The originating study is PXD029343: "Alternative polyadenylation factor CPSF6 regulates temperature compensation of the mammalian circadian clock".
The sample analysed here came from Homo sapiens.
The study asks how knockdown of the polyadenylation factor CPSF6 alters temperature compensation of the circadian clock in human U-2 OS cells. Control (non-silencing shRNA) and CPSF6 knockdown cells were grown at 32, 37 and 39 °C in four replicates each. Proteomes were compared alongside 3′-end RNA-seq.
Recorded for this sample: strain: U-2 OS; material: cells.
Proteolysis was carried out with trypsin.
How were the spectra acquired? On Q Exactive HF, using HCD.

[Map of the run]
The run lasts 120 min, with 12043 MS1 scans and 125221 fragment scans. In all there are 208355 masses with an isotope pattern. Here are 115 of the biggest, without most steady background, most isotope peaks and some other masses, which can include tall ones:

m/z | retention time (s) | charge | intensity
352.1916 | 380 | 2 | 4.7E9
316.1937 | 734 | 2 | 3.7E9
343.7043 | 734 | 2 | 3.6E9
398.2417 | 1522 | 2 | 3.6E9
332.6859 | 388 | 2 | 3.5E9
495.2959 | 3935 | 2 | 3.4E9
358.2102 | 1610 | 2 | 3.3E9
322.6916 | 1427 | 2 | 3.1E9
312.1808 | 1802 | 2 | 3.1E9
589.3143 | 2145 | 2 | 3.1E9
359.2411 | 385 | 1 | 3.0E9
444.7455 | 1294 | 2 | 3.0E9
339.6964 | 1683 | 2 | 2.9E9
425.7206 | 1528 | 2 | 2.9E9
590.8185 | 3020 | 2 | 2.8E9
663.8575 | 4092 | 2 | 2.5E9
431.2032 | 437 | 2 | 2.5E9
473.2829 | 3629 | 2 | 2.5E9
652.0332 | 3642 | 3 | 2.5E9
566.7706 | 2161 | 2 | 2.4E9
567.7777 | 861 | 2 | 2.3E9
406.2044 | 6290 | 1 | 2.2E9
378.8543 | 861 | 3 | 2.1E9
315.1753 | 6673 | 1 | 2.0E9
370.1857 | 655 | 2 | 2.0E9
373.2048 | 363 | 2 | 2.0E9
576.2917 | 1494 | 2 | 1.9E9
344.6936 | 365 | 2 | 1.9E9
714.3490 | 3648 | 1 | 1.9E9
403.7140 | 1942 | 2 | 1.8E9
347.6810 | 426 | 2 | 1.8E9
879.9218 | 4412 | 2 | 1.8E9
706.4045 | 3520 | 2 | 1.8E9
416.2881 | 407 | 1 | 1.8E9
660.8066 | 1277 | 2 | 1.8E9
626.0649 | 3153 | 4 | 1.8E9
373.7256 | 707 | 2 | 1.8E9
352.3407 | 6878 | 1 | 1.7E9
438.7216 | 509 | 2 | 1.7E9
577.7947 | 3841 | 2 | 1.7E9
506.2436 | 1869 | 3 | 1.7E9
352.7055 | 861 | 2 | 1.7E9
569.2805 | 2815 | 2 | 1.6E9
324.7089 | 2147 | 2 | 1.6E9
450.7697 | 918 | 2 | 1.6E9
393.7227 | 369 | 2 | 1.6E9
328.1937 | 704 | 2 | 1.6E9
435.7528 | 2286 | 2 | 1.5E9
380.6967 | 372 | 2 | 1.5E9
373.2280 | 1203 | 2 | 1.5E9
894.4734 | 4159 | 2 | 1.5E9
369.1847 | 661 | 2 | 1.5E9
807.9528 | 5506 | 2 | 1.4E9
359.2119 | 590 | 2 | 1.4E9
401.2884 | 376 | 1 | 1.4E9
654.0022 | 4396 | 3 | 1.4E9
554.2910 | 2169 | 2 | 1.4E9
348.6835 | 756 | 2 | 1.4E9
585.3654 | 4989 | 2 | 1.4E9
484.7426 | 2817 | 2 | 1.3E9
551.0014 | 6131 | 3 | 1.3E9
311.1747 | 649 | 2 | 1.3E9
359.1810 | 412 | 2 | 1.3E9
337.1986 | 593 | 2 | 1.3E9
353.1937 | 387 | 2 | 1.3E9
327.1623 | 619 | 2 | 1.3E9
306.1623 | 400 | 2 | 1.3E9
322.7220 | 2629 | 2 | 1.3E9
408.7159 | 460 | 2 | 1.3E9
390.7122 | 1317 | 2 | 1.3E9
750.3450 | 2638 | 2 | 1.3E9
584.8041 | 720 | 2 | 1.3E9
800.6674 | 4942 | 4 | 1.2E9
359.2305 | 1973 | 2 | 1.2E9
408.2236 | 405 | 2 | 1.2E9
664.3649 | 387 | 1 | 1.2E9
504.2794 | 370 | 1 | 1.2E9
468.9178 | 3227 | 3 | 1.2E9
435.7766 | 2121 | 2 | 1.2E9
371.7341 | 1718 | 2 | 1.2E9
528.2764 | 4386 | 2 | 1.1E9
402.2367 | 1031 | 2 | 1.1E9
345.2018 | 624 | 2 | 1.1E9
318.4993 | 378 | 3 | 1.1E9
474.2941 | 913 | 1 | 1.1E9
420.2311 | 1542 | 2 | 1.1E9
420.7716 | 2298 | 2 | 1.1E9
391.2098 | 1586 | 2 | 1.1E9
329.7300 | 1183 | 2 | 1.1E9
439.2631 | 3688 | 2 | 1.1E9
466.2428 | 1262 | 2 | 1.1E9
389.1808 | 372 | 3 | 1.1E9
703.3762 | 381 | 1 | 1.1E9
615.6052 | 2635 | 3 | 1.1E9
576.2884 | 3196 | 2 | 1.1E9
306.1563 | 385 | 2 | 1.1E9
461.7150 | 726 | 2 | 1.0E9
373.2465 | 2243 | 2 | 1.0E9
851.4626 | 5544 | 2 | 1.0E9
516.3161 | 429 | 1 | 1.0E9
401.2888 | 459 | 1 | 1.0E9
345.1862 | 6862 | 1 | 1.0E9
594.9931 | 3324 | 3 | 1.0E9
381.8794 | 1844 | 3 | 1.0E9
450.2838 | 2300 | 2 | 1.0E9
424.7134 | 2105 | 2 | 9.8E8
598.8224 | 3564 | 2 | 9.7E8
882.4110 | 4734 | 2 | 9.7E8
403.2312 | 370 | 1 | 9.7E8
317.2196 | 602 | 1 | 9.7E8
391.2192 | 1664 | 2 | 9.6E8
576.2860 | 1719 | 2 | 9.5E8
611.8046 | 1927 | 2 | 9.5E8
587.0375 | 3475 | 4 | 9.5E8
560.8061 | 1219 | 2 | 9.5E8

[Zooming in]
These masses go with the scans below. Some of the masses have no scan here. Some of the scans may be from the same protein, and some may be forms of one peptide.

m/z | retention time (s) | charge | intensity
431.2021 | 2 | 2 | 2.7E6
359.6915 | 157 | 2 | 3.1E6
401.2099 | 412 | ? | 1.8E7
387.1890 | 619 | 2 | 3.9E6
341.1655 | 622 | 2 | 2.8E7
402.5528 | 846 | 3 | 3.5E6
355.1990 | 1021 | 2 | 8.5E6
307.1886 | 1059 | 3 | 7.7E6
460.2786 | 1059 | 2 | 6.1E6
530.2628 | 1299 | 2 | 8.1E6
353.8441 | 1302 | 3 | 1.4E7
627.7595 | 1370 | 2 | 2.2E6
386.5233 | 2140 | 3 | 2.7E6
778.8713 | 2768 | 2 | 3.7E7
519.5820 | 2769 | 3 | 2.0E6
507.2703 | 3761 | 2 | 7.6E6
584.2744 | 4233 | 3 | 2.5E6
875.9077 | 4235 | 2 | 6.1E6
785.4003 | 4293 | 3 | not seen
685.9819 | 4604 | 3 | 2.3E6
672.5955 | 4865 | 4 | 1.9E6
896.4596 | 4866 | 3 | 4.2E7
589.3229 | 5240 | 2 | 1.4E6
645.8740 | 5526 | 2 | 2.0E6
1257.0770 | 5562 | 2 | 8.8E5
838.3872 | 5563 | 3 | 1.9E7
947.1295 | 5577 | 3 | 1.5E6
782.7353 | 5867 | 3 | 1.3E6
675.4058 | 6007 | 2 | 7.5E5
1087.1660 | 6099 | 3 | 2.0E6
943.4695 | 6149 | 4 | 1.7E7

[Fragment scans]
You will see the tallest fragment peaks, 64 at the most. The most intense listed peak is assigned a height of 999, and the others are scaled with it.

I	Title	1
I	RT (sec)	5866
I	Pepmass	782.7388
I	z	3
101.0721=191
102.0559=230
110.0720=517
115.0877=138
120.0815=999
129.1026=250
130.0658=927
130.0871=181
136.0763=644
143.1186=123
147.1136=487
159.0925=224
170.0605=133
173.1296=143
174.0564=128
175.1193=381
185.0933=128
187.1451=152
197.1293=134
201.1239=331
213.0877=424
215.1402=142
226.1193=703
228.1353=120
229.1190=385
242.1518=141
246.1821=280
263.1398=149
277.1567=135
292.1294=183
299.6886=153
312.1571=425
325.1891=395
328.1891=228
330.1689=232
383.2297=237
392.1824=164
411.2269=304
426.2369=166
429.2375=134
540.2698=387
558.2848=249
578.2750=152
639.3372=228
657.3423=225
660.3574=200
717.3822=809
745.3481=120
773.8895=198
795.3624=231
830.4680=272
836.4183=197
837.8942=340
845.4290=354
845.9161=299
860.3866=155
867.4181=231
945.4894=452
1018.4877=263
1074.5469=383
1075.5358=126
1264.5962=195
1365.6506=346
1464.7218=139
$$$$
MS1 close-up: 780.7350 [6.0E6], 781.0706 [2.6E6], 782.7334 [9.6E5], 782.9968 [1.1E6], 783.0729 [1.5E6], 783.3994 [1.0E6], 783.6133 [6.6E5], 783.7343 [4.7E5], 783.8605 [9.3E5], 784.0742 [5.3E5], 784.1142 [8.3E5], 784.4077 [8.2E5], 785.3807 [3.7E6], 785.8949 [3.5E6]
Explained peaks: 147.1136 = y1 +K, 246.1821 = y2 +V, 660.3574 = y6, 717.3822 = y7 +G, 830.4680 = y8 +I, 945.4894 = y9 +D, 1074.5469 = y10 +E, 1264.5962 = y11 +W[Trp->Kynurenin], 1365.6506 = y12 +T, 1464.7218 = y13 +V, 845.4290 = y15 2+ +PQ, 330.1689 = b3 +ETV, 429.2375 = b4 +V, 558.2848 = b5 +E, 657.3423 = b6 +V, 129.1026 = y1-H2O, 130.0871 = y1-NH3, 836.4183 = y15-H2O 2+, 213.0877 = b2-H2O, 312.1571 = b3-H2O, 411.2269 = b4-H2O, 540.2698 = b5-H2O, 639.3372 = b6-H2O, 102.0559 = a1, 173.1296 = internal TV-CO, 197.1293 = internal VP, 201.1239 = internal TV, 226.1193 = internal PQ, 228.1353 = internal QV, 229.1190 = internal VE, 292.1294 = internal TW[Trp->Kynurenin], 325.1891 = internal VPQ, 328.1891 = internal VVE, 426.2369 = internal PQVT, 101.0721 = Q immonium, 159.0925 = W immonium
Interpretation: ETVVEVPQVTW[Trp->Kynurenin]EDIGGLEDVK
P(correct): 0.90
Alternative assignments: none in contention

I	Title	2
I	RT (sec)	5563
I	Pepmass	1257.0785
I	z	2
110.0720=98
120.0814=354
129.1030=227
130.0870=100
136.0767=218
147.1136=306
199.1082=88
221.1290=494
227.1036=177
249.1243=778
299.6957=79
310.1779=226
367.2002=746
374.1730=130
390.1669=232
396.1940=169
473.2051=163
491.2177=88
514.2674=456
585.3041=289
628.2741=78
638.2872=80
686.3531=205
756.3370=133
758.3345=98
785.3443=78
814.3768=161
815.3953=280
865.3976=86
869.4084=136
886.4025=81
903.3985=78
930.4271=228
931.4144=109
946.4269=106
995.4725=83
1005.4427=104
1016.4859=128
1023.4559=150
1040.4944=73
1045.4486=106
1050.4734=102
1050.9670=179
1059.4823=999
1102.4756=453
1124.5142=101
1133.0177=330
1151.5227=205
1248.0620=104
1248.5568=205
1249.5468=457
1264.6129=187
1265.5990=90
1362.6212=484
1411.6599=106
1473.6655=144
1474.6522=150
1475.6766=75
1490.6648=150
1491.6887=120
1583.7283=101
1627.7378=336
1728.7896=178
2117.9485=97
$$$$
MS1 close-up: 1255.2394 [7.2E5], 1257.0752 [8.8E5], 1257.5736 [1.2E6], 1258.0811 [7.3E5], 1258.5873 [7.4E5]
Explained peaks: 147.1136 = y1 +K, 310.1779 = y2 +Y, 367.2002 = y3 +G, 514.2674 = y4 +F, 585.3041 = y5 +A, 686.3531 = y6 +T, 815.3953 = y7 +E, 930.4271 = y8 +D, 1045.4486 = y9 +D, 1102.4756 = y10 +G, 1249.5468 = y11 +F, 1362.6212 = y12 +L, 1490.6648 = y13 +Q, 1627.7378 = y14 +H, 814.3768 = y14 2+, 1728.7896 = y15 +T, 946.4269 = y16 2+ +Y, 2117.9485 = y18 +PE, 1059.4823 = y18 2+, 1133.0177 = y19 2+ +F, 249.1243 = b2 +TF, 396.1940 = b3 +F, 785.3443 = b6 +PEY, 886.4025 = b7 +T, 1023.4559 = b8 +H, 1151.5227 = b9 +Q, 1264.6129 = b10 +L, 1411.6599 = b11 +F, 1583.7283 = b13 +GD, 129.1030 = y1-H2O, 130.0870 = y1-NH3, 1473.6655 = y13-NH3, 1050.4734 = y18-H2O 2+, 1050.9670 = y18-NH3 2+, 1124.5142 = y19-NH3 2+, 1005.4427 = b8-H2O, 221.1290 = a2, 995.4725 = a8, 1248.0620 = precursor-H2O 2+, 1248.5568 = precursor-NH3 2+, 199.1082 = internal PE-CO, 227.1036 = internal PE, 374.1730 = internal FPE, 390.1669 = internal PEY, 491.2177 = internal PEYT, 628.2741 = internal PEYTH, 756.3370 = internal PEYTHQ, 110.0720 = H immonium, 120.0814 = F immonium, 136.0767 = Y immonium
Interpretation: TFFPEYTHQLFGDDETAFGYK
P(correct): 0.99
Alternative assignments: none in contention

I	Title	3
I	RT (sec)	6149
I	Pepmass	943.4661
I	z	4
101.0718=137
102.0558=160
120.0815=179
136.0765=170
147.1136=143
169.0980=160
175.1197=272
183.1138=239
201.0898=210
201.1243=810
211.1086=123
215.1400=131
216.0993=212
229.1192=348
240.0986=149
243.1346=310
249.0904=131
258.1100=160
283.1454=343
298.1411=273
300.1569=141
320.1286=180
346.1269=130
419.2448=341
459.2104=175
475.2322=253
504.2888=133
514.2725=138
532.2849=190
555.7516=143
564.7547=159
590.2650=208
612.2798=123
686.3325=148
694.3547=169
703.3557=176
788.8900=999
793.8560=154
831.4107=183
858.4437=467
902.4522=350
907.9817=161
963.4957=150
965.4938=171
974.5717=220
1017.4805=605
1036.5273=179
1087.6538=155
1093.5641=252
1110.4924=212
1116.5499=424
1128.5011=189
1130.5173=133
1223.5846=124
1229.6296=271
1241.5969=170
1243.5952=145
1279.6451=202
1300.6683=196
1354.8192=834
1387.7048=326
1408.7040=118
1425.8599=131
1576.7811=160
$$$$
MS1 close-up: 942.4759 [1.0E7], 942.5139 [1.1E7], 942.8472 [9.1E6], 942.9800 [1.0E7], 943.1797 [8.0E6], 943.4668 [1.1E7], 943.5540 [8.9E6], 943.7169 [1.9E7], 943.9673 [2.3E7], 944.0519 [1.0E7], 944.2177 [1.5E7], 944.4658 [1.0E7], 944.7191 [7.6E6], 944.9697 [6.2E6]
Explained peaks: 175.1197 = y1 +R, 590.2650 = y4 +DYH, 703.3557 = y5 +L, 831.4107 = y6 +Q, 902.4522 = y7 +A, 1017.4805 = y8 +D, 1116.5499 = y9 +V, 1229.6296 = y10 +L, 1300.6683 = y11 +A, 1387.7048 = y12 +S, 694.3547 = y12 2+, 858.4437 = y15 2+ +SQL, 907.9817 = y16 2+ +V, 1036.5273 = y18 2+ +EQ, 229.1192 = b2 +EV, 300.1569 = b3 +A, 1128.5011 = b10, 564.7547 = b10 2+, 1241.5969 = b11 +L, 793.8560 = b14 2+ +ETD, 686.3325 = y5-NH3, 963.4957 = y17-NH3 2+, 211.1086 = b2-H2O, 1110.4924 = b10-H2O, 555.7516 = b10-H2O 2+, 1223.5846 = b11-H2O, 102.0558 = a1, 201.1243 = a2, 201.0898 = internal AE, 215.1400 = internal LE-CO, 216.0993 = internal SQ, 240.0986 = internal EQ-H2O, 243.1346 = internal LE, 258.1100 = internal EQ, 346.1269 = internal ETD, 459.2104 = internal LETD, 101.0718 = Q immonium, 136.0765 = Y immonium
Interpretation: EVAETSM[Oxidation]HNLLETDIEQVSQLSALVDAQLDYHR
P(correct): 0.99
Alternative assignments: none in contention

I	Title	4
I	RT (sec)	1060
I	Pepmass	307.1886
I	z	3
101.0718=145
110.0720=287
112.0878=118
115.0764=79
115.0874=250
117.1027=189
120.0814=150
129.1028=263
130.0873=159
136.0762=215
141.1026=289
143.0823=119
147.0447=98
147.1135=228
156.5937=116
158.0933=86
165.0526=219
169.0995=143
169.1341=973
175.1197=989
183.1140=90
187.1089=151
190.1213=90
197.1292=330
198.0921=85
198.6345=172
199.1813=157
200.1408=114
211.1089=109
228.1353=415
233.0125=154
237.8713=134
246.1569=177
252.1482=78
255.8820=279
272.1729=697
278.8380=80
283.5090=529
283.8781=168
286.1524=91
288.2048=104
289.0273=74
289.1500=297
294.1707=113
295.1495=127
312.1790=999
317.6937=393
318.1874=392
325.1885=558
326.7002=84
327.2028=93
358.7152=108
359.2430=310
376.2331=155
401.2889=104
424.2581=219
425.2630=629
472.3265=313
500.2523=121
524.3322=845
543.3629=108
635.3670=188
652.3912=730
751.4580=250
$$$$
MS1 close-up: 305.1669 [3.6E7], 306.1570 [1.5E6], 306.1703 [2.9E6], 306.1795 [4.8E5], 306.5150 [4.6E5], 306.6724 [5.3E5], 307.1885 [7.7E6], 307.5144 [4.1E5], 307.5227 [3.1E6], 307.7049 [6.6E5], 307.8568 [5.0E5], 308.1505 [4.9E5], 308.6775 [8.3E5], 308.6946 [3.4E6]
Explained peaks: 175.1197 = y1 +R, 312.1790 = y2 +H, 156.5937 = y2 2+, 425.2630 = y3 +I, 524.3322 = y4 +V, 652.3912 = y5 +Q, 326.7002 = y5 2+, 751.4580 = y6 +V, 376.2331 = y6 2+, 283.5090 = y7 3+ +P, 169.0995 = b2 +AP, 158.0933 = y1-NH3, 294.1707 = y2-H2O, 295.1495 = y2-NH3, 635.3670 = y5-NH3, 318.1874 = y5-NH3 2+, 141.1026 = a2, 325.1885 = internal PVQ, 327.2028 = internal VQV, 424.2581 = internal PVQV, 101.0718 = Q immonium, 110.0720 = H immonium, 112.0878 = R-NH3 immonium
Interpretation: APVQVIHR
P(correct): 0.99
Alternative assignments: none in contention

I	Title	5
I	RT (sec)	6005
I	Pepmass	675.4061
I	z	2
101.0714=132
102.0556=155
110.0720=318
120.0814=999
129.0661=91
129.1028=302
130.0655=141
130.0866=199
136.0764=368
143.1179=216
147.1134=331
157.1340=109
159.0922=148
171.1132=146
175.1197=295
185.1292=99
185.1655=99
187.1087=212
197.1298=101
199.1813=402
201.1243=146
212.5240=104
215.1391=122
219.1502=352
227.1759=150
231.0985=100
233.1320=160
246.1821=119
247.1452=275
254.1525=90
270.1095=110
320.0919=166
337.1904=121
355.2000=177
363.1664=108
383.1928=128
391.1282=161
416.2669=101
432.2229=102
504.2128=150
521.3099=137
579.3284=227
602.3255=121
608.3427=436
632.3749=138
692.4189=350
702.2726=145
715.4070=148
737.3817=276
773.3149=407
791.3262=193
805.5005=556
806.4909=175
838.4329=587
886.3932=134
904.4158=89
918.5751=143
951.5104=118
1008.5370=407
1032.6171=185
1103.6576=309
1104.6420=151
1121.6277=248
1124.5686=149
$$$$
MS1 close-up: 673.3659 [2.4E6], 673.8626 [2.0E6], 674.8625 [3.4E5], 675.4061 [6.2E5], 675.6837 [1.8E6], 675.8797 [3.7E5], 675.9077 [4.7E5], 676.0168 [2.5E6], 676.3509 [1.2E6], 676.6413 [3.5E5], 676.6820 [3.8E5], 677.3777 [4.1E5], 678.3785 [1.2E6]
Explained peaks: 175.1197 = y1 +R, 416.2669 = y3 +IQ, 579.3284 = y4 +Y, 692.4189 = y5 +L, 805.5005 = y6 +L, 918.5751 = y7 +I, 1032.6171 = y8 +N, 1103.6576 = y9 +A, 247.1452 = b2 +VF, 432.2229 = b4 +AN, 219.1502 = a2, 101.0714 = Q immonium, 120.0814 = F immonium, 136.0764 = Y immonium
Interpretation: VFANILLYIQR
P(correct): 0.99
Alternative assignments: none in contention
Likely co-fragmented peptide: EGTIGDM[Oxidation]AILGITESFQVK, charge 3, m/z 675.68; its peaks: 147.1134 = y1, 246.1821 = y2, 521.3099 = y4, 608.3427 = y5, 737.3817 = y6, 791.3262 = b8, 838.4329 = y7, 904.4158 = b9, 1008.5370 = y9, 1121.6277 = y10

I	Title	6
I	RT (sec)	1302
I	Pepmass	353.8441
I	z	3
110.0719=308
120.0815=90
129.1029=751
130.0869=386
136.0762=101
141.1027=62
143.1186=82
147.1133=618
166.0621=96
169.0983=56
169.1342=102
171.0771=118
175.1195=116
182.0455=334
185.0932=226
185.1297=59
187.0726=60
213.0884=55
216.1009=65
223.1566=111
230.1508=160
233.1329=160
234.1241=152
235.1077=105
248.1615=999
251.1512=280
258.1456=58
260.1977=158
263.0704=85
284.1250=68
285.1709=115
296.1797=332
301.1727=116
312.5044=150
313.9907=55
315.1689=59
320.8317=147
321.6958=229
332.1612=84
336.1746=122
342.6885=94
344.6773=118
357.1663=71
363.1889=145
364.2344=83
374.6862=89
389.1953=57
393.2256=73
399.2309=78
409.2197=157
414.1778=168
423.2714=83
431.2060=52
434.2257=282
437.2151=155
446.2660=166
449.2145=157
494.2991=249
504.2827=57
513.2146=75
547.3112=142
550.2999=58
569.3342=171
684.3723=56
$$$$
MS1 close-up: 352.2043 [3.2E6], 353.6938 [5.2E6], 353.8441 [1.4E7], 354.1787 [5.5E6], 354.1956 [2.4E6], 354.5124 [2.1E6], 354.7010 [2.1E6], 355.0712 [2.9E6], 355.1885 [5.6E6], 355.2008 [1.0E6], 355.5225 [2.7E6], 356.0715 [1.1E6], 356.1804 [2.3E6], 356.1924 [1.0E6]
Explained peaks: 147.1133 = y1 +K, 248.1615 = y2 +T, 363.1889 = y3 +D, 434.2257 = y4 +A, 547.3112 = y5 +I, 684.3723 = y6 +H, 342.6885 = y6 2+, 399.2309 = y7 2+ +I, 263.0704 = b2 +DM[Oxidation], 513.2146 = b4 +IH, 129.1029 = y1-H2O, 130.0869 = y1-NH3, 230.1508 = y2-H2O, 449.2145 = b4-CH4SO, 364.2344 = internal IHI, 437.2151 = internal HIAD, 110.0719 = H immonium
Interpretation: DM[Oxidation]IHIADTK
P(correct): 0.99
Alternative assignments: none in contention

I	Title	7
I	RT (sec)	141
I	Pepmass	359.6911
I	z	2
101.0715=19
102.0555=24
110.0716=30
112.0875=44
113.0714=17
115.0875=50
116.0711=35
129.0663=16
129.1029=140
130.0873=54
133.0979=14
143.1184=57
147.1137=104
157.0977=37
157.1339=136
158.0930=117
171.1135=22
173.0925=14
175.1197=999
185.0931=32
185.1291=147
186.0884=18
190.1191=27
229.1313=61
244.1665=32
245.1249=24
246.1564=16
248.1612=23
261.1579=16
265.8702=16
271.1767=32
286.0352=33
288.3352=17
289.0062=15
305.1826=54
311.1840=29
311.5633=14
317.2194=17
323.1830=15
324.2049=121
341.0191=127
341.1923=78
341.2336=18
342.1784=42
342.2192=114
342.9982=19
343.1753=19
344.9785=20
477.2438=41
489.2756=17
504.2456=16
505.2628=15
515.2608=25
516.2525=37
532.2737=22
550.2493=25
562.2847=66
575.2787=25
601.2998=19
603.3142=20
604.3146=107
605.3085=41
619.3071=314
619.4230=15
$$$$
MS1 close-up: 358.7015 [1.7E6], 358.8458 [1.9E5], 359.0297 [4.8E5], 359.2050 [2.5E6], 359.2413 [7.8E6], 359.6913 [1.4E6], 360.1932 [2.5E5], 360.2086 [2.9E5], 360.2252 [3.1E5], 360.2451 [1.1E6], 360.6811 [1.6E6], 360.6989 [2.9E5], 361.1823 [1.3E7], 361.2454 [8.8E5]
Explained peaks: 147.1137 = y1 +K, 248.1612 = y2 +T, 305.1826 = y3 +G, 505.2628 = y5 +AE, 562.2847 = y6 +G, 619.3071 = y7 +G, 157.0977 = b2 +VG, 130.0873 = y1-NH3, 601.2998 = y7-H2O, 129.1029 = a2, 186.0884 = internal GGA, 102.0555 = E immonium
Interpretation: VGGAEGTK
P(correct): 0.99
Alternative assignments: none in contention

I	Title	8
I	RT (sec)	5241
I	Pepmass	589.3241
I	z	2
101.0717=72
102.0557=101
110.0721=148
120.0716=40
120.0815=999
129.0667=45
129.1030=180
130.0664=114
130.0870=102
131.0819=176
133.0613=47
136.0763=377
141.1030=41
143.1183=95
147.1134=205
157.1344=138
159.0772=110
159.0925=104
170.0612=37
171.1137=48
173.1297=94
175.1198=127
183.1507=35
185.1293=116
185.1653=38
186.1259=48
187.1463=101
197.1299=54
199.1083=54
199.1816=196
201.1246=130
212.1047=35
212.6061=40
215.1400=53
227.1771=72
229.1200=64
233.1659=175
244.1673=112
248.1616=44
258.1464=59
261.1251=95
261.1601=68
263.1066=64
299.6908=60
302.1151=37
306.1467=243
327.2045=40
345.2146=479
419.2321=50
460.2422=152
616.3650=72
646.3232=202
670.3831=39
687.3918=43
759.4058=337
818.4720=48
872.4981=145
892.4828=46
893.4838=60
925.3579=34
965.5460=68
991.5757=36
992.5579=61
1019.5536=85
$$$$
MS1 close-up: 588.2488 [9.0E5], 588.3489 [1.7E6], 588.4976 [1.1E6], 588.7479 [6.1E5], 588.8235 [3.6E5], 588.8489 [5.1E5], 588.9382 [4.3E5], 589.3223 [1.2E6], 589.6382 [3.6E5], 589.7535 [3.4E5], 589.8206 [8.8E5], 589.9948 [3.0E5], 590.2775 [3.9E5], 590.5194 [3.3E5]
Explained peaks: 147.1134 = y1 +K, 248.1616 = y2 +T, 345.2146 = y3 +P, 460.2422 = y4 +D, 646.3232 = y5 +W, 759.4058 = y6 +L, 872.4981 = y7 +L, 1019.5536 = y8 +F, 159.0772 = b2 +SA, 306.1467 = b3 +F, 419.2321 = b4 +L, 129.1030 = y1-H2O, 130.0870 = y1-NH3, 327.2045 = y3-H2O, 131.0819 = a2, 171.1137 = internal PT-CO, 199.1083 = internal PT, 199.1816 = internal LL-CO, 227.1771 = internal LL, 233.1659 = internal FL-CO, 261.1601 = internal FL, 302.1151 = internal WD, 120.0815 = F immonium, 159.0925 = W immonium
Interpretation: SAFLLWDPTK
P(correct): 0.90
Alternative assignments: none in contention

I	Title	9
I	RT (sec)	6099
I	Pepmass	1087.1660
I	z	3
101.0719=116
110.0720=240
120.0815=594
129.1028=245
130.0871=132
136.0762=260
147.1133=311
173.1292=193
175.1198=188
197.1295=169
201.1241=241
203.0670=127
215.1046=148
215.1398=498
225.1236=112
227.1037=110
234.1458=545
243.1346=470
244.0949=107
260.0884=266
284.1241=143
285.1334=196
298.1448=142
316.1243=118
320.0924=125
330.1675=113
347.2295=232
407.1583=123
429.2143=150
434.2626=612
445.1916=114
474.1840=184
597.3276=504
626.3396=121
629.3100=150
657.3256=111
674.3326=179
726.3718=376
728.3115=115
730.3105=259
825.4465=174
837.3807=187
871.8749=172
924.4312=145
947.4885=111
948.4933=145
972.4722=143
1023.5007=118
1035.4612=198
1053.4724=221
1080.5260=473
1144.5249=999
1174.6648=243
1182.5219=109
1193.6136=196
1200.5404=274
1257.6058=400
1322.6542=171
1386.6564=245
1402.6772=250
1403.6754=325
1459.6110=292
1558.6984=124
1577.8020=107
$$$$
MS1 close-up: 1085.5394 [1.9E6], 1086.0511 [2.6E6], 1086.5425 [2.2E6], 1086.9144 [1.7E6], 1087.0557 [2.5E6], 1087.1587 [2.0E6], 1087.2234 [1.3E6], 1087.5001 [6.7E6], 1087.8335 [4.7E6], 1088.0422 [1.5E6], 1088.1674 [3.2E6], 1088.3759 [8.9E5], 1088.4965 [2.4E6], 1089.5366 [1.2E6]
Explained peaks: 147.1133 = y1 +K, 234.1458 = y2 +S, 347.2295 = y3 +L, 434.2626 = y4 +S, 597.3276 = y5 +Y, 726.3718 = y6 +E, 825.4465 = y7 +V, 972.4722 = y8 +M[Oxidation], 1144.5249 = y10 +GD, 1257.6058 = y11 +L, 629.3100 = y11 2+, 1386.6564 = y12 +E, 243.1346 = b2 +EI, 674.3326 = b5 +FFH, 924.4312 = b7 +YS, 1053.4724 = b8 +E, 1200.5404 = b9 +F, 1459.6110 = b12 +SGD, 730.3105 = b12 2+, 1558.6984 = b13 +V, 129.1028 = y1-H2O, 130.0871 = y1-NH3, 1023.5007 = y9-CH4SO, 1080.5260 = y10-CH4SO, 1193.6136 = y11-CH4SO, 1322.6542 = y12-CH4SO, 225.1236 = b2-H2O, 1035.4612 = b8-H2O, 1182.5219 = b9-H2O, 871.8749 = b15-H2O 2+, 215.1398 = a2, 173.1292 = internal SL-CO, 201.1241 = internal SL, 203.0670 = internal DS, 215.1046 = internal DV, 260.0884 = internal SGD, 285.1334 = internal FH, 320.0924 = internal GDM[Oxidation], 330.1675 = internal SLE, 407.1583 = internal FSGD, 445.1916 = internal DSLE, 110.0720 = H immonium, 120.0815 = F immonium, 136.0762 = Y immonium
Interpretation: EIFFHYSEFSGDVDSLELGDM[Oxidation]VEYSLSK
P(correct): 0.99
Alternative assignments: none in contention

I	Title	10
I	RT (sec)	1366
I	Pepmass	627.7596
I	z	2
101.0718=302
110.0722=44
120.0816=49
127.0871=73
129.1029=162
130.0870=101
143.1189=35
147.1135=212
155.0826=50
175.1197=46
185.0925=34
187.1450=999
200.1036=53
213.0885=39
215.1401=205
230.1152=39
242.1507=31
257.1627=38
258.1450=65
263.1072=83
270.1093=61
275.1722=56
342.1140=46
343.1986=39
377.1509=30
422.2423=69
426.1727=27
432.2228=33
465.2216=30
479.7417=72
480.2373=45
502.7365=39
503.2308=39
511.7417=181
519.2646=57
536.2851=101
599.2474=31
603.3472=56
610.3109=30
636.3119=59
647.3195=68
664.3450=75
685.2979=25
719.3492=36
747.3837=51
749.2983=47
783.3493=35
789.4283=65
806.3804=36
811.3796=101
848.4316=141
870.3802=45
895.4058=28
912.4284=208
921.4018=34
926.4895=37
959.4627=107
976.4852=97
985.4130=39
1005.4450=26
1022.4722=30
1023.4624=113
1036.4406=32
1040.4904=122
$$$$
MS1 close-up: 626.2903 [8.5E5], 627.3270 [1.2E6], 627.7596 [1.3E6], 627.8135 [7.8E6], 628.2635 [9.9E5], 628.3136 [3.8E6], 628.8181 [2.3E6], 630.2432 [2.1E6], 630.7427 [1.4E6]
Explained peaks: 175.1197 = y1 +R, 432.2228 = y4 +GAE, 636.3119 = y6 +GF, 783.3493 = y7 +M[Oxidation], 870.3802 = y8 +S, 985.4130 = y9 +N[Deamidated], 599.2474 = y11 2+ +PD, 155.0826 = b2 +GP, 270.1093 = b3 +D, 719.3492 = y7-CH4SO, 806.3804 = y8-CH4SO, 1036.4406 = y10-CH4SO, 127.0871 = a2, 120.0816 = F immonium
Interpretation: GPDN[Deamidated]SM[Oxidation]GFGAER
P(correct): 0.90
Alternative assignments: none in contention

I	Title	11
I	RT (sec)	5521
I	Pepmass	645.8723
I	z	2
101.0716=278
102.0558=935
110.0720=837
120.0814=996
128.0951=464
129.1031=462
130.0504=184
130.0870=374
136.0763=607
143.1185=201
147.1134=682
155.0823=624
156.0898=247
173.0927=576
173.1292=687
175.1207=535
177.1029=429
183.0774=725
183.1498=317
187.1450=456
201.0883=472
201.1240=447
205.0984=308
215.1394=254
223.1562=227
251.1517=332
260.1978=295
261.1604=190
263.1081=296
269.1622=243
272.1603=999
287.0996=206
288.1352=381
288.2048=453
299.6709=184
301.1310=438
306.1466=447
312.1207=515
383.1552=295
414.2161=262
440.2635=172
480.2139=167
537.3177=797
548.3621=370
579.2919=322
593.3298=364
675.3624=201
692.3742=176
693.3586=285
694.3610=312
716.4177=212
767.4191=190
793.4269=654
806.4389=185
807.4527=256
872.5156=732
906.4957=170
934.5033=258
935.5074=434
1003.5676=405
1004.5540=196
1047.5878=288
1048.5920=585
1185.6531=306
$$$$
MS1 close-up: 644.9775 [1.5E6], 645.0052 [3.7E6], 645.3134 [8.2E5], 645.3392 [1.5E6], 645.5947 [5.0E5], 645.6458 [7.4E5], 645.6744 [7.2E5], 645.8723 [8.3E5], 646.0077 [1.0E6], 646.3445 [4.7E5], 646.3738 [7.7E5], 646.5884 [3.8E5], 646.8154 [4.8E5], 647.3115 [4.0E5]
Explained peaks: 147.1134 = y1 +K, 716.4177 = y6, 872.5156 = y8 +GV, 205.0984 = b2 +GF, 306.1466 = b3 +T, 129.1031 = y1-H2O, 130.0870 = y1-NH3, 288.1352 = b3-H2O, 177.1029 = a2, 102.0558 = E immonium, 120.0814 = F immonium
Interpretation: GFTLGVEDILVK
P(correct): 0.80
Alternative assignments: none in contention

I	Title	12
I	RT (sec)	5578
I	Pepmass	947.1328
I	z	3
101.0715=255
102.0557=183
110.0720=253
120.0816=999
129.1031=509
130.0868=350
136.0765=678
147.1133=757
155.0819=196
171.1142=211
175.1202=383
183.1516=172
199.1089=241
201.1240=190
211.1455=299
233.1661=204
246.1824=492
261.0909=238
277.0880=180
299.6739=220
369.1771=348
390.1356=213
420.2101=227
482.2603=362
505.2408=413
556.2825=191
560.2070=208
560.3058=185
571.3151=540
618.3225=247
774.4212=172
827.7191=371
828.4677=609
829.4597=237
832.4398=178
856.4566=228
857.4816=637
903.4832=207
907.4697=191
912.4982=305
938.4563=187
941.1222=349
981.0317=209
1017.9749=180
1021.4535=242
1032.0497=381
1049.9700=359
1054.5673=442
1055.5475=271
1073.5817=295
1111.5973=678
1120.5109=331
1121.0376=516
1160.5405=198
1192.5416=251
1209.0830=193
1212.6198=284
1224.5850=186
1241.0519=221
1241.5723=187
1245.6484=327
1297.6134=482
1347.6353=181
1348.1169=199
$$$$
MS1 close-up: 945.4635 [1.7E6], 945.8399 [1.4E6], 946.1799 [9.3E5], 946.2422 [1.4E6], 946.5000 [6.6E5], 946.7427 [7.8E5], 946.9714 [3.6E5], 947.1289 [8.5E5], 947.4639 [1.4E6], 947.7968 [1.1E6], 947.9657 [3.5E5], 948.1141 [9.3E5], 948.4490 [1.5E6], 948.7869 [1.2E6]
Explained peaks: 175.1202 = y1 +R, 505.2408 = y4 +SEN, 618.3225 = y5 +L, 828.4677 = y7 +PL, 1054.5673 = y9 +PE, 1111.5973 = y10 +G, 556.2825 = y10 2+, 1212.6198 = y11 +T, 233.1661 = a2, 941.1222 = precursor-NH3 3+, 101.0715 = Q immonium, 102.0557 = E immonium, 120.0816 = F immonium, 136.0765 = Y immonium
Interpretation: FLENYPTIGQN[Deamidated]GGSFTGPEPLLSENR as its M+1 isotope
P(correct): 0.60
Alternative assignments: FLENYPTIGQNGGSFTGPEPLLSENR as its M+2 isotope 0.15; FLEN[Deamidated]YPTIGQNGGSFTGPEPLLSENR as its M+1 isotope 0.10

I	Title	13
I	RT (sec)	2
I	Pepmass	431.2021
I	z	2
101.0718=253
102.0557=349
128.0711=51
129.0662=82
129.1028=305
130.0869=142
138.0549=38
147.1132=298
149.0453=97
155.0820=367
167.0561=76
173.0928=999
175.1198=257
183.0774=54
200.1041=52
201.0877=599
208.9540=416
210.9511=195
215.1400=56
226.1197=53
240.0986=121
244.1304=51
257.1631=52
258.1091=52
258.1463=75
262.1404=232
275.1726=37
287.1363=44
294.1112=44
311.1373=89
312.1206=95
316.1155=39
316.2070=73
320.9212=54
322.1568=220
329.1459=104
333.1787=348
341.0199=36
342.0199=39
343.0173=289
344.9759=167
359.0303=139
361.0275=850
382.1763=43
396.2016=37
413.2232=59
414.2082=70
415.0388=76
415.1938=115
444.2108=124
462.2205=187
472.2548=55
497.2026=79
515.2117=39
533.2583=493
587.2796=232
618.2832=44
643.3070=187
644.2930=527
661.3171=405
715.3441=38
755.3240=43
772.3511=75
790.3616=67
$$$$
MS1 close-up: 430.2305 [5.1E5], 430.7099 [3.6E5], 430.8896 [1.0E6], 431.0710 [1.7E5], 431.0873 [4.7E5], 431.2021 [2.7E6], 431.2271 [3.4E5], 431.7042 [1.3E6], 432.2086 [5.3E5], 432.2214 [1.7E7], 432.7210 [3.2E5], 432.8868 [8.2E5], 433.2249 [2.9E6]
Explained peaks: 147.1132 = y1 +K, 262.1404 = y2 +D, 333.1787 = y3 +A, 462.2205 = y4 +E, 533.2583 = y5 +A, 661.3171 = y6 +Q, 790.3616 = y7 +E, 201.0877 = b2 +AE, 329.1459 = b3 +Q, 129.1028 = y1-H2O, 130.0869 = y1-NH3, 244.1304 = y2-H2O, 444.2108 = y4-H2O, 643.3070 = y6-H2O, 644.2930 = y6-NH3, 322.1568 = y6-H2O 2+, 772.3511 = y7-H2O, 183.0774 = b2-H2O, 311.1373 = b3-H2O, 312.1206 = b3-NH3, 382.1763 = b4-H2O, 173.0928 = a2, 200.1041 = internal QA, 240.0986 = internal EQ-H2O, 258.1091 = internal EQ, 316.1155 = internal EAD, 101.0718 = Q immonium, 102.0557 = E immonium
Interpretation: AEQAEADK
P(correct): 0.99
Alternative assignments: none in contention

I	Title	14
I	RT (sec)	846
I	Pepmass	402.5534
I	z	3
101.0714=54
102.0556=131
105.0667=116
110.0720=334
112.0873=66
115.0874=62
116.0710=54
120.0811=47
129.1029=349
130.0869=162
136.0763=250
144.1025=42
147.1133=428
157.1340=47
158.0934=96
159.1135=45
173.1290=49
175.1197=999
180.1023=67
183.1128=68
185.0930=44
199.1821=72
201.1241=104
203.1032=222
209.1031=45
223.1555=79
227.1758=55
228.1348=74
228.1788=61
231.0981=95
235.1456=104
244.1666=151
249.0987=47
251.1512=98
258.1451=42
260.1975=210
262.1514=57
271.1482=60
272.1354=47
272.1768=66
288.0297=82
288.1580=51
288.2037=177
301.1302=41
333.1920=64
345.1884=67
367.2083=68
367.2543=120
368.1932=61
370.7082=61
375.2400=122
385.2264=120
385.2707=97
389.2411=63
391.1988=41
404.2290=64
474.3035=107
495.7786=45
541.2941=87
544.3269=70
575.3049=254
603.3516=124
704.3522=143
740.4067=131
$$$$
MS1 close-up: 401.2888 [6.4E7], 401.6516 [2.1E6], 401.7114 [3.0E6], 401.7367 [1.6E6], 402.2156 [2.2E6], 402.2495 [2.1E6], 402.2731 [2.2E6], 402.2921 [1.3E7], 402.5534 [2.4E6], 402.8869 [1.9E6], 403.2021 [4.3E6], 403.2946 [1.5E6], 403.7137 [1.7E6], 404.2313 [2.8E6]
Explained peaks: 175.1197 = y1 +R, 262.1514 = y2 +S, 375.2400 = y3 +L, 474.3035 = y4 +V, 603.3516 = y5 +E, 740.4067 = y6 +H, 370.7082 = y6 2+, 495.7786 = y8 2+ +HL, 158.0934 = y1-NH3, 101.0714 = Q immonium, 102.0556 = E immonium, 110.0720 = H immonium, 112.0873 = R-NH3 immonium
Interpretation: SQHLHEVLSR
P(correct): 0.99
Alternative assignments: none in contention

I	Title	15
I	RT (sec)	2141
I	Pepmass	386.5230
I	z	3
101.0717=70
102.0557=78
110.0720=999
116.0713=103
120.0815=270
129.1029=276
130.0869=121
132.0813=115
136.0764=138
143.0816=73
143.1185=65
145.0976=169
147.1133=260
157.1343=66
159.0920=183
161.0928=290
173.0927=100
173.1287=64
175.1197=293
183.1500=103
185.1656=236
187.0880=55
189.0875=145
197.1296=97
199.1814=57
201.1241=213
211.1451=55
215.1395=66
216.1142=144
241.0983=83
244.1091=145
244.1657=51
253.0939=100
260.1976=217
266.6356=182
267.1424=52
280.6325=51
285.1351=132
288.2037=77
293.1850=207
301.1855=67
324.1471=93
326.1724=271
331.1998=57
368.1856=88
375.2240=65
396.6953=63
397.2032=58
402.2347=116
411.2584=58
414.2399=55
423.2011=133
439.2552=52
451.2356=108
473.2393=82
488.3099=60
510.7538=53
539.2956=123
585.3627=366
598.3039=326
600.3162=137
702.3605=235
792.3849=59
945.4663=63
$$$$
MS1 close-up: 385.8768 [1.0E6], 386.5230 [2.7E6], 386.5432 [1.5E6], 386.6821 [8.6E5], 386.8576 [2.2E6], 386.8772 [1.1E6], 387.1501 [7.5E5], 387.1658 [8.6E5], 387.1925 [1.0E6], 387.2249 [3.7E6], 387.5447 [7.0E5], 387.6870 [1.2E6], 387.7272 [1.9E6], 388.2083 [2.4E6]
Explained peaks: 175.1197 = y1 +R, 288.2037 = y2 +L, 451.2356 = y3 +M[Dioxidation], 598.3039 = y4 +F, 368.1856 = y5 2+ +H, 792.3849 = y6 +G, 396.6953 = y6 2+, 510.7538 = y8 2+ +DL, 253.0939 = b2 +HD, 423.2011 = b4 +LG, 280.6325 = b5 2+ +H, 110.0720 = H immonium, 120.0815 = F immonium
Interpretation: HDLGHFM[Dioxidation]LR
P(correct): 0.90
Alternative assignments: none in contention

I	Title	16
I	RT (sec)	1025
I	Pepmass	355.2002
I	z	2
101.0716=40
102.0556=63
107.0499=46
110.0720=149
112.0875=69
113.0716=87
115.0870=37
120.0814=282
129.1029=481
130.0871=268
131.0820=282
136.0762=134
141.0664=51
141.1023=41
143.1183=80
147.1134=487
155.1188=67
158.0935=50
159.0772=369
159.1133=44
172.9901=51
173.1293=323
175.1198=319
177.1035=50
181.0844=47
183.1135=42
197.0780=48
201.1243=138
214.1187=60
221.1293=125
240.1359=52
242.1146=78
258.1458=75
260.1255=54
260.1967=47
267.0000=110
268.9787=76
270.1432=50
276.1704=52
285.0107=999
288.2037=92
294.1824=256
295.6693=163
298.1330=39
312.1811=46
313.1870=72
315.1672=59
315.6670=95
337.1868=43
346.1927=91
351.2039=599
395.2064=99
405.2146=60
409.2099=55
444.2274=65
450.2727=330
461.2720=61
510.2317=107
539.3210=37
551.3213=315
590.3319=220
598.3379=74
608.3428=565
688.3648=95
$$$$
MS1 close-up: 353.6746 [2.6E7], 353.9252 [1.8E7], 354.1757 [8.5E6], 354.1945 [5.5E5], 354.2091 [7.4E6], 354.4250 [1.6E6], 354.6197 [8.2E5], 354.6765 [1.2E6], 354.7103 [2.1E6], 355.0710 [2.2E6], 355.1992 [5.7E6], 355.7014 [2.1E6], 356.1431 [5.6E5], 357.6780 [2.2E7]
Explained peaks: 147.1134 = y1 +K, 294.1824 = y2 +F, 351.2039 = y3 +G, 450.2727 = y4 +V, 551.3213 = y5 +T, 608.3428 = y6 +G, 159.0772 = b2 +TG, 260.1255 = b3 +T, 129.1029 = y1-H2O, 130.0871 = y1-NH3, 276.1704 = y2-H2O, 590.3319 = y6-H2O, 295.6693 = y6-H2O 2+, 141.0664 = b2-H2O, 242.1146 = b3-H2O, 131.0820 = a2, 346.1927 = precursor-H2O 2+, 173.1293 = internal TV-CO, 183.1135 = internal TV-H2O, 201.1243 = internal TV, 240.1359 = internal GTV-H2O, 258.1458 = internal GTV, 315.1672 = internal GTVG, 405.2146 = internal TVGF, 120.0814 = F immonium
Interpretation: TGTVGFK
P(correct): 0.99
Alternative assignments: none in contention

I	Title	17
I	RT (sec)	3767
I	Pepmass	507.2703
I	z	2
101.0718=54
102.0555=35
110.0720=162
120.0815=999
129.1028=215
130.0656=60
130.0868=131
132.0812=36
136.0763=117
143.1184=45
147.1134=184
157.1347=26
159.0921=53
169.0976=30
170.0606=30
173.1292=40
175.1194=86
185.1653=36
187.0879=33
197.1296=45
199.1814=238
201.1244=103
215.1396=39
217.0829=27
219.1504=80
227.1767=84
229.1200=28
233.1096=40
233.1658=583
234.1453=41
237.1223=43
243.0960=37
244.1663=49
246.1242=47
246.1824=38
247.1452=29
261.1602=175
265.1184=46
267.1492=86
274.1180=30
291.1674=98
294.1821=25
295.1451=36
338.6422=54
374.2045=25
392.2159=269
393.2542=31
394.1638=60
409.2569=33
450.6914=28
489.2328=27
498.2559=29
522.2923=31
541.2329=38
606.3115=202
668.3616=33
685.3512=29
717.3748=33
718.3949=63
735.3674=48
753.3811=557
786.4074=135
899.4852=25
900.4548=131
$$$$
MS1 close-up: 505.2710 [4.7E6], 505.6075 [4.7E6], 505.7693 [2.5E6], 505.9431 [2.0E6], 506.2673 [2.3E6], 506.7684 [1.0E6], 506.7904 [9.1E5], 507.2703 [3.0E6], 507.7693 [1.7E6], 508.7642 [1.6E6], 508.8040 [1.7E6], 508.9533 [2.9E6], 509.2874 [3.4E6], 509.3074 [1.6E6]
Explained peaks: 147.1134 = y1 +K, 234.1453 = y2 +S, 291.1674 = y3 +G, 392.2159 = y4 +T, 606.3115 = y6 +VD, 753.3811 = y7 +F, 900.4548 = y8 +F, 261.1602 = b2 +LF, 129.1028 = y1-H2O, 130.0868 = y1-NH3, 374.2045 = y4-H2O, 489.2328 = y5-H2O, 295.1451 = y6-NH3 2+, 735.3674 = y7-H2O, 233.1658 = a2, 217.0829 = internal DT, 219.1504 = internal FV-CO, 247.1452 = internal FV, 120.0815 = F immonium
Interpretation: LFFVDTGSK
P(correct): 0.99
Alternative assignments: none in contention

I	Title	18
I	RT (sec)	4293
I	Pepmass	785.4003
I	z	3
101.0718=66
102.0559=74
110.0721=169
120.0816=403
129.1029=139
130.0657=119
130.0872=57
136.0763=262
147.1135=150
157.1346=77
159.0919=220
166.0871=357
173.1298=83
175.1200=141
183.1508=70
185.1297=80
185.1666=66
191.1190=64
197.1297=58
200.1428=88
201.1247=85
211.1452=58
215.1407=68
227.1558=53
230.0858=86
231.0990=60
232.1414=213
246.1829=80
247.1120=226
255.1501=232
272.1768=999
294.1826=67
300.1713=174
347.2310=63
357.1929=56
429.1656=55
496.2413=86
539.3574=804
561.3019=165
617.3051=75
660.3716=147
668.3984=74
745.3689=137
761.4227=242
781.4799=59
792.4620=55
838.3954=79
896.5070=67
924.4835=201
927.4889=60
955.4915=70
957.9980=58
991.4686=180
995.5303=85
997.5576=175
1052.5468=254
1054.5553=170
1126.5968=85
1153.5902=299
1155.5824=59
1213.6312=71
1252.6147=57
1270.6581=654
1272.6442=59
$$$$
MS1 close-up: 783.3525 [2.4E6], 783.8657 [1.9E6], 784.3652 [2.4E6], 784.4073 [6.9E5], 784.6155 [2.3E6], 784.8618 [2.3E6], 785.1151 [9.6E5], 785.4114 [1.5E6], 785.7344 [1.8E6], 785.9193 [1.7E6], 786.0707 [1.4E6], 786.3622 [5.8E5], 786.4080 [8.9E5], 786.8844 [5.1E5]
Explained peaks: 175.1200 = y1 +R, 232.1414 = y2 +G, 561.3019 = y5 +TLD, 660.3716 = y6 +V, 761.4227 = y7 +T, 924.4835 = y8 +Y, 995.5303 = y9 +A, 1052.5468 = y10 +G, 1153.5902 = y11 +T, 1054.5553 = y20 2+, 247.1120 = b2 +VM[Oxidation], 991.4686 = b9, 496.2413 = b9 2+, 617.3051 = internal PPHIGD, 101.0718 = Q immonium, 110.0721 = H immonium, 136.0763 = Y immonium
Interpretation: VM[Oxidation]PPHIGDQPLTGAYTVTLDGR
P(correct): 0.99
Alternative assignments: none in contention

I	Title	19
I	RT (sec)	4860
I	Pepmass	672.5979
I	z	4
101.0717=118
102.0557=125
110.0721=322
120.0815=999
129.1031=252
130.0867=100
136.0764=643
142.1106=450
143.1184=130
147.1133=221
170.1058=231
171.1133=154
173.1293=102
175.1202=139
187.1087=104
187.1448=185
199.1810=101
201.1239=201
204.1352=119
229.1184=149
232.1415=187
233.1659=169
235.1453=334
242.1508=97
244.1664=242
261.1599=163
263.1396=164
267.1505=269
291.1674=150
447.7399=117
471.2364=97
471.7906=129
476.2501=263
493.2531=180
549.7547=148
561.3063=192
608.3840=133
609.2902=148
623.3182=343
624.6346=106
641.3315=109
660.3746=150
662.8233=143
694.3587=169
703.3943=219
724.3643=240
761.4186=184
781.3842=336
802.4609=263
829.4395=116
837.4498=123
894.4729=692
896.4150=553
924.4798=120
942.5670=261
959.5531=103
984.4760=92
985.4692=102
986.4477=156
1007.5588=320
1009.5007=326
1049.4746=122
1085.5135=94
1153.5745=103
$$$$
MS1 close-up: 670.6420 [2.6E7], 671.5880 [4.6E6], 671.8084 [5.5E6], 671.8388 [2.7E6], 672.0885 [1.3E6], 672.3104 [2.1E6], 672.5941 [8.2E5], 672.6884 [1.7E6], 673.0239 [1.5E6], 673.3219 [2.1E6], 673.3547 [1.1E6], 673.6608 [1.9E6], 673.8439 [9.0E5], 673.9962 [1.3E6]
Relative to scan 18, the neutral mass is about 333.18 Da heavier. Recurring here: scan 18's y1, y2, y5, y6, y7, y8 and y11. Shifted by that mass, divided by the ion's charge: scan 18's b9 2+ to 662.8233 (b12 2+ here).
Explained peaks: 175.1202 = y1 +R, 232.1415 = y2 +G, 561.3063 = y5 +TLD, 660.3746 = y6 +V, 761.4186 = y7 +T, 924.4798 = y8 +Y, 1153.5745 = y11 +TGA, 263.1396 = b2 +YV, 662.8233 = b12 2+, 235.1453 = a2, 101.0717 = Q immonium, 110.0721 = H immonium, 136.0764 = Y immonium
Interpretation: YVAVM[Oxidation]PPHIGDQPLTGAYTVTLDGR
P(correct): 0.90
Alternative assignments: none in contention
Likely co-fragmented peptide: VHLSTGELGIIDSAFGQSGK, charge 3, m/z 672.69; its peaks: 147.1133 = y1, 204.1352 = y2, 291.1674 = y3, 476.2501 = y5, 623.3182 = y6, 694.3587 = y7, 724.3643 = b7, 781.3842 = y8, 837.4498 = b8, 894.4729 = b9, 896.4150 = y9, 1007.5588 = b10, 1009.5007 = y10

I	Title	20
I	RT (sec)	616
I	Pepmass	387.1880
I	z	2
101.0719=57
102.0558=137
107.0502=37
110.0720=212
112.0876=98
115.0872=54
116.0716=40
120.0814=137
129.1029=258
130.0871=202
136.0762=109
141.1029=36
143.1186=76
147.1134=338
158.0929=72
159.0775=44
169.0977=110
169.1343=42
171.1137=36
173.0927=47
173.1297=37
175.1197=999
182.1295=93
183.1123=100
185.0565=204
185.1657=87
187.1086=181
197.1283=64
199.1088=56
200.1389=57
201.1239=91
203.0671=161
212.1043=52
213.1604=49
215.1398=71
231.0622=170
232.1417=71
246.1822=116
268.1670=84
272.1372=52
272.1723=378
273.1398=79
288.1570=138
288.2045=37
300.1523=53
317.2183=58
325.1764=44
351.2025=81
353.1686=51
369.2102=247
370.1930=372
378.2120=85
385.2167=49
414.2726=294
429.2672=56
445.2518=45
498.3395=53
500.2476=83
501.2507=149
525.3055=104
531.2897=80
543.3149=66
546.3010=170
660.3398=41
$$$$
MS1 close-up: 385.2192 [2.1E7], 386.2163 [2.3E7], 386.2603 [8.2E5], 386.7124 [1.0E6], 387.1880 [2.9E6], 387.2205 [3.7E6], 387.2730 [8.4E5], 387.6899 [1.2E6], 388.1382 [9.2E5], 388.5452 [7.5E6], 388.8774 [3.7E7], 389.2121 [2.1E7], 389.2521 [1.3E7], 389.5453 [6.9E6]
Explained peaks: 147.1134 = y1 +K, 246.1822 = y2 +V, 317.2183 = y3 +A, 414.2726 = y4 +P, 543.3149 = y5 +E, 231.0622 = b2 +DD, 129.1029 = y1-H2O, 130.0871 = y1-NH3, 525.3055 = y5-H2O, 203.0671 = a2, 102.0558 = E immonium
Interpretation: DDEPAVK
P(correct): 0.99
Alternative assignments: none in contention

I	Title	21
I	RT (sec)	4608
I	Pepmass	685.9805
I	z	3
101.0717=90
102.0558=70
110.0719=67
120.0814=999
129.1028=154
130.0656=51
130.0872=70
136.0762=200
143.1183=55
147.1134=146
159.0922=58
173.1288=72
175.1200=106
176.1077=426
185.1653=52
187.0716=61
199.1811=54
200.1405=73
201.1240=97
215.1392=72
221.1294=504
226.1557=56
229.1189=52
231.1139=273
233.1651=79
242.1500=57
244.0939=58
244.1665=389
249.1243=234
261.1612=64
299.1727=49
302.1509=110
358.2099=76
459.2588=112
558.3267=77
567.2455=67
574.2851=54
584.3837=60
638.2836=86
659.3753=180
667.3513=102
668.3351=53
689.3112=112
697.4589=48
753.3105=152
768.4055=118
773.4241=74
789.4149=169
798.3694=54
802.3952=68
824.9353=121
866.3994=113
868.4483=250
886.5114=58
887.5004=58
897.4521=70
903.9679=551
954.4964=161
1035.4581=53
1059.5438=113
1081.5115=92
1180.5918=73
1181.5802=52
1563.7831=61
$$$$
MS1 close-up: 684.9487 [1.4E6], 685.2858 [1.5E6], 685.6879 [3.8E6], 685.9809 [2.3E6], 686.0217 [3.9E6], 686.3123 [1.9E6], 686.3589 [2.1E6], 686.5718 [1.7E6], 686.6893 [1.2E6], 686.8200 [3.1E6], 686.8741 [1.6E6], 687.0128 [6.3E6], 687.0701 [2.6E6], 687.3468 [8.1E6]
Explained peaks: 147.1134 = y1 +K, 567.2455 = y5, 638.2836 = y6 +A, 753.3105 = y7 +D, 866.3994 = y8 +L, 129.1028 = y1-H2O, 130.0872 = y1-NH3, 574.2851 = y6-CH4SO, 689.3112 = y7-CH4SO, 802.3952 = y8-CH4SO, 102.0558 = a1, 215.1392 = a2, 244.0939 = internal GGE, 120.0814 = F immonium
Interpretation: ELGGESNFGDALLDAGESM[Oxidation]K
P(correct): 0.90
Alternative assignments: none in contention

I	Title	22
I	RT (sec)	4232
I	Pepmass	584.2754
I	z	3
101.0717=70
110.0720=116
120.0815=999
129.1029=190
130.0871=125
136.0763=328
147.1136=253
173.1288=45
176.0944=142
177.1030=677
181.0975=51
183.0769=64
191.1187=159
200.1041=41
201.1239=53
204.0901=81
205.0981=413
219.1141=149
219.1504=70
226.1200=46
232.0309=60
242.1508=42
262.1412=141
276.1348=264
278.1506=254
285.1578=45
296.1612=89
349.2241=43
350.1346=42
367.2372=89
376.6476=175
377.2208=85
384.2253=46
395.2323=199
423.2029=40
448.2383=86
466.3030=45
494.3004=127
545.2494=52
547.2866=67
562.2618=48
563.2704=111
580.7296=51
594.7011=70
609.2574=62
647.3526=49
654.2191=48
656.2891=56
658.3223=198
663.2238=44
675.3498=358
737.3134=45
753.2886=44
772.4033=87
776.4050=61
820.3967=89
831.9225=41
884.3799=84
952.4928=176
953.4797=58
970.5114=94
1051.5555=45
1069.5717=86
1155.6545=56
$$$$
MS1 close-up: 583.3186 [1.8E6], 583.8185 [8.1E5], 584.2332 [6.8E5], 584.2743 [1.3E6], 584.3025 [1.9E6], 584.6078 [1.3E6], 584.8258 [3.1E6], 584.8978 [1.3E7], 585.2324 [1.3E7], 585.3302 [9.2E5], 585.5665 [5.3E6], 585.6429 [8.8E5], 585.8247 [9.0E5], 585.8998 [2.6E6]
Explained peaks: 147.1136 = y1 +K, 262.1412 = y2 +D, 609.2574 = y5 +EM[Oxidation]A, 737.3134 = y6 +Q, 884.3799 = y7 +F, 242.1508 = b2 +LQ, 129.1029 = y1-H2O, 130.0871 = y1-NH3, 350.1346 = internal DAY, 101.0717 = Q immonium, 120.0815 = F immonium, 136.0763 = Y immonium
Interpretation: LQDAYYIFQEM[Oxidation]ADK
P(correct): 0.90
Alternative assignments: none in contention

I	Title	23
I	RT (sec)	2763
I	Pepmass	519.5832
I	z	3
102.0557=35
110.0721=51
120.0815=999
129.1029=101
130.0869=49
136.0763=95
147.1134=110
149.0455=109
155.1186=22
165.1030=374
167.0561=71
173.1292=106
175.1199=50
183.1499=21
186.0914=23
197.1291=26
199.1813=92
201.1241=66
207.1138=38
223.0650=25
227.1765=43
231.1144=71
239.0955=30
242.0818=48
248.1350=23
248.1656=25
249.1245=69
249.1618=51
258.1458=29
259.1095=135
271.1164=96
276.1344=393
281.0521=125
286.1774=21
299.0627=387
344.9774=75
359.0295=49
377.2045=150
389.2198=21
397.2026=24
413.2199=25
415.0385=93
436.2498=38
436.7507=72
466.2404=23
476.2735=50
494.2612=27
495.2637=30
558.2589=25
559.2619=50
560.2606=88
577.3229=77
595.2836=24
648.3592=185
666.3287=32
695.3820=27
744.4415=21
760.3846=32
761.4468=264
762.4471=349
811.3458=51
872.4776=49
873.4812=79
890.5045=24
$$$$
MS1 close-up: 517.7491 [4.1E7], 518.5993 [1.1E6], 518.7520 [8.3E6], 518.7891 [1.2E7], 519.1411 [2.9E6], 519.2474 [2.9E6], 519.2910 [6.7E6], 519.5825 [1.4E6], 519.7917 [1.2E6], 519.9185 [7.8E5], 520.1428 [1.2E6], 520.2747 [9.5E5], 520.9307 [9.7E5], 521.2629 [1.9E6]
Explained peaks: 175.1199 = y1 +R, 466.2404 = y3 +QY, 595.2836 = y4 +E, 666.3287 = y5 +A, 227.1765 = b2 +LL, 199.1813 = a2, 102.0557 = E immonium, 136.0763 = Y immonium
Interpretation: LLVTDM[Oxidation]SDAEQYR
P(correct): 0.90
Alternative assignments: none in contention

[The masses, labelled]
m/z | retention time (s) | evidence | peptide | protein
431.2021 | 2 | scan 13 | AEQAEADK | TPM2 (or a close relative)
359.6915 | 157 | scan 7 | VGGAEGTK | SH3GL1 (or a close relative)
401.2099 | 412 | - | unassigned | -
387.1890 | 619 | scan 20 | DDEPAVK | CRYZL1
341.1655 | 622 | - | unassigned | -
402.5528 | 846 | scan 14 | SQHLHEVLSR | POLR1A
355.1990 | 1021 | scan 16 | TGTVGFK | RAB34
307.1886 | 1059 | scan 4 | APVQVIHR | PAAF1
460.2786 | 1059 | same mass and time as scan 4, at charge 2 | APVQVIHR | PAAF1
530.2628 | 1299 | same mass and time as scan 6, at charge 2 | DM[Oxidation]IHIADTK | EIF3L
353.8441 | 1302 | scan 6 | DM[Oxidation]IHIADTK | EIF3L
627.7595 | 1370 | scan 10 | GPDN[Deamidated]SM[Oxidation]GFGAER | CSDE1
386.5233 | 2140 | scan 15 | HDLGHFM[Dioxidation]LR | BLVRB
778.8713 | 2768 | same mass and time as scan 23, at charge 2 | LLVTDM[Oxidation]SDAEQYR | HAT1
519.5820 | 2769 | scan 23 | LLVTDM[Oxidation]SDAEQYR | HAT1
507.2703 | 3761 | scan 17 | LFFVDTGSK | NOP53
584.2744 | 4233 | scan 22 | LQDAYYIFQEM[Oxidation]ADK | COPE
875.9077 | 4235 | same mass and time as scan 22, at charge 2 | LQDAYYIFQEM[Oxidation]ADK | COPE
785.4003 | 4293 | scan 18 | VM[Oxidation]PPHIGDQPLTGAYTVTLDGR | BLVRB
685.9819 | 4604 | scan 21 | ELGGESNFGDALLDAGESM[Oxidation]K | SH3GL1
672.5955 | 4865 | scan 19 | YVAVM[Oxidation]PPHIGDQPLTGAYTVTLDGR | BLVRB
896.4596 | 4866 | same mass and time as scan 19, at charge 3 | YVAVM[Oxidation]PPHIGDQPLTGAYTVTLDGR | BLVRB
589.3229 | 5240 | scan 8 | SAFLLWDPTK | BLVRB
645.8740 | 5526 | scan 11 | GFTLGVEDILVK (uncertain) | POLR1A, if the peptide is right
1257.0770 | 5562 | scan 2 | TFFPEYTHQLFGDDETAFGYK | HAT1
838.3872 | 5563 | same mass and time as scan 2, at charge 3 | TFFPEYTHQLFGDDETAFGYK | HAT1
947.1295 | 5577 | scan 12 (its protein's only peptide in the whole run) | FLENYPTIGQN[Deamidated]GGSFTGPEPLLSENR as its M+1 isotope (uncertain) | ZBTB38 (rests on one peptide)
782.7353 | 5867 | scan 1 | ETVVEVPQVTW[Trp->Kynurenin]EDIGGLEDVK | VCP
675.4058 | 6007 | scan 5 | VFANILLYIQR | EIF3L
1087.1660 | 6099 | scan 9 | EIFFHYSEFSGDVDSLELGDM[Oxidation]VEYSLSK | CSDE1
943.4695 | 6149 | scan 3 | EVAETSM[Oxidation]HNLLETDIEQVSQLSALVDAQLDYHR | SH3GL1

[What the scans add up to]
- Scans 2 and 23: 2 peptides of Histone acetyltransferase type B catalytic subunit (HAT1, O14929). These scans cover residues 50-70 and 337-349 of its 419 residues.
- Scans 3, 7 and 21: 3 peptides of Endophilin-A2 (SH3GL1, Q99961). These scans cover residues 21-28, 103-122 and 195-227 of its 368 residues. 1 of the peptides could also come from a close relative.
- Scans 5 and 6: 2 peptides of Eukaryotic translation initiation factor 3 subunit L (EIF3L, Q9Y262). These scans cover residues 335-345 and 526-534 of its 564 residues.
- Scans 8, 15, 18 and 19: 4 peptides of Flavin reductase (NADPH) (BLVRB, P30043). These scans cover residues 111-120, 146-170 and 179-187 of its 206 residues.
- Scans 9 and 10: 2 peptides of Cold shock domain-containing protein E1 (CSDE1, O75534). These scans cover residues 541-568 and 778-789 of its 798 residues.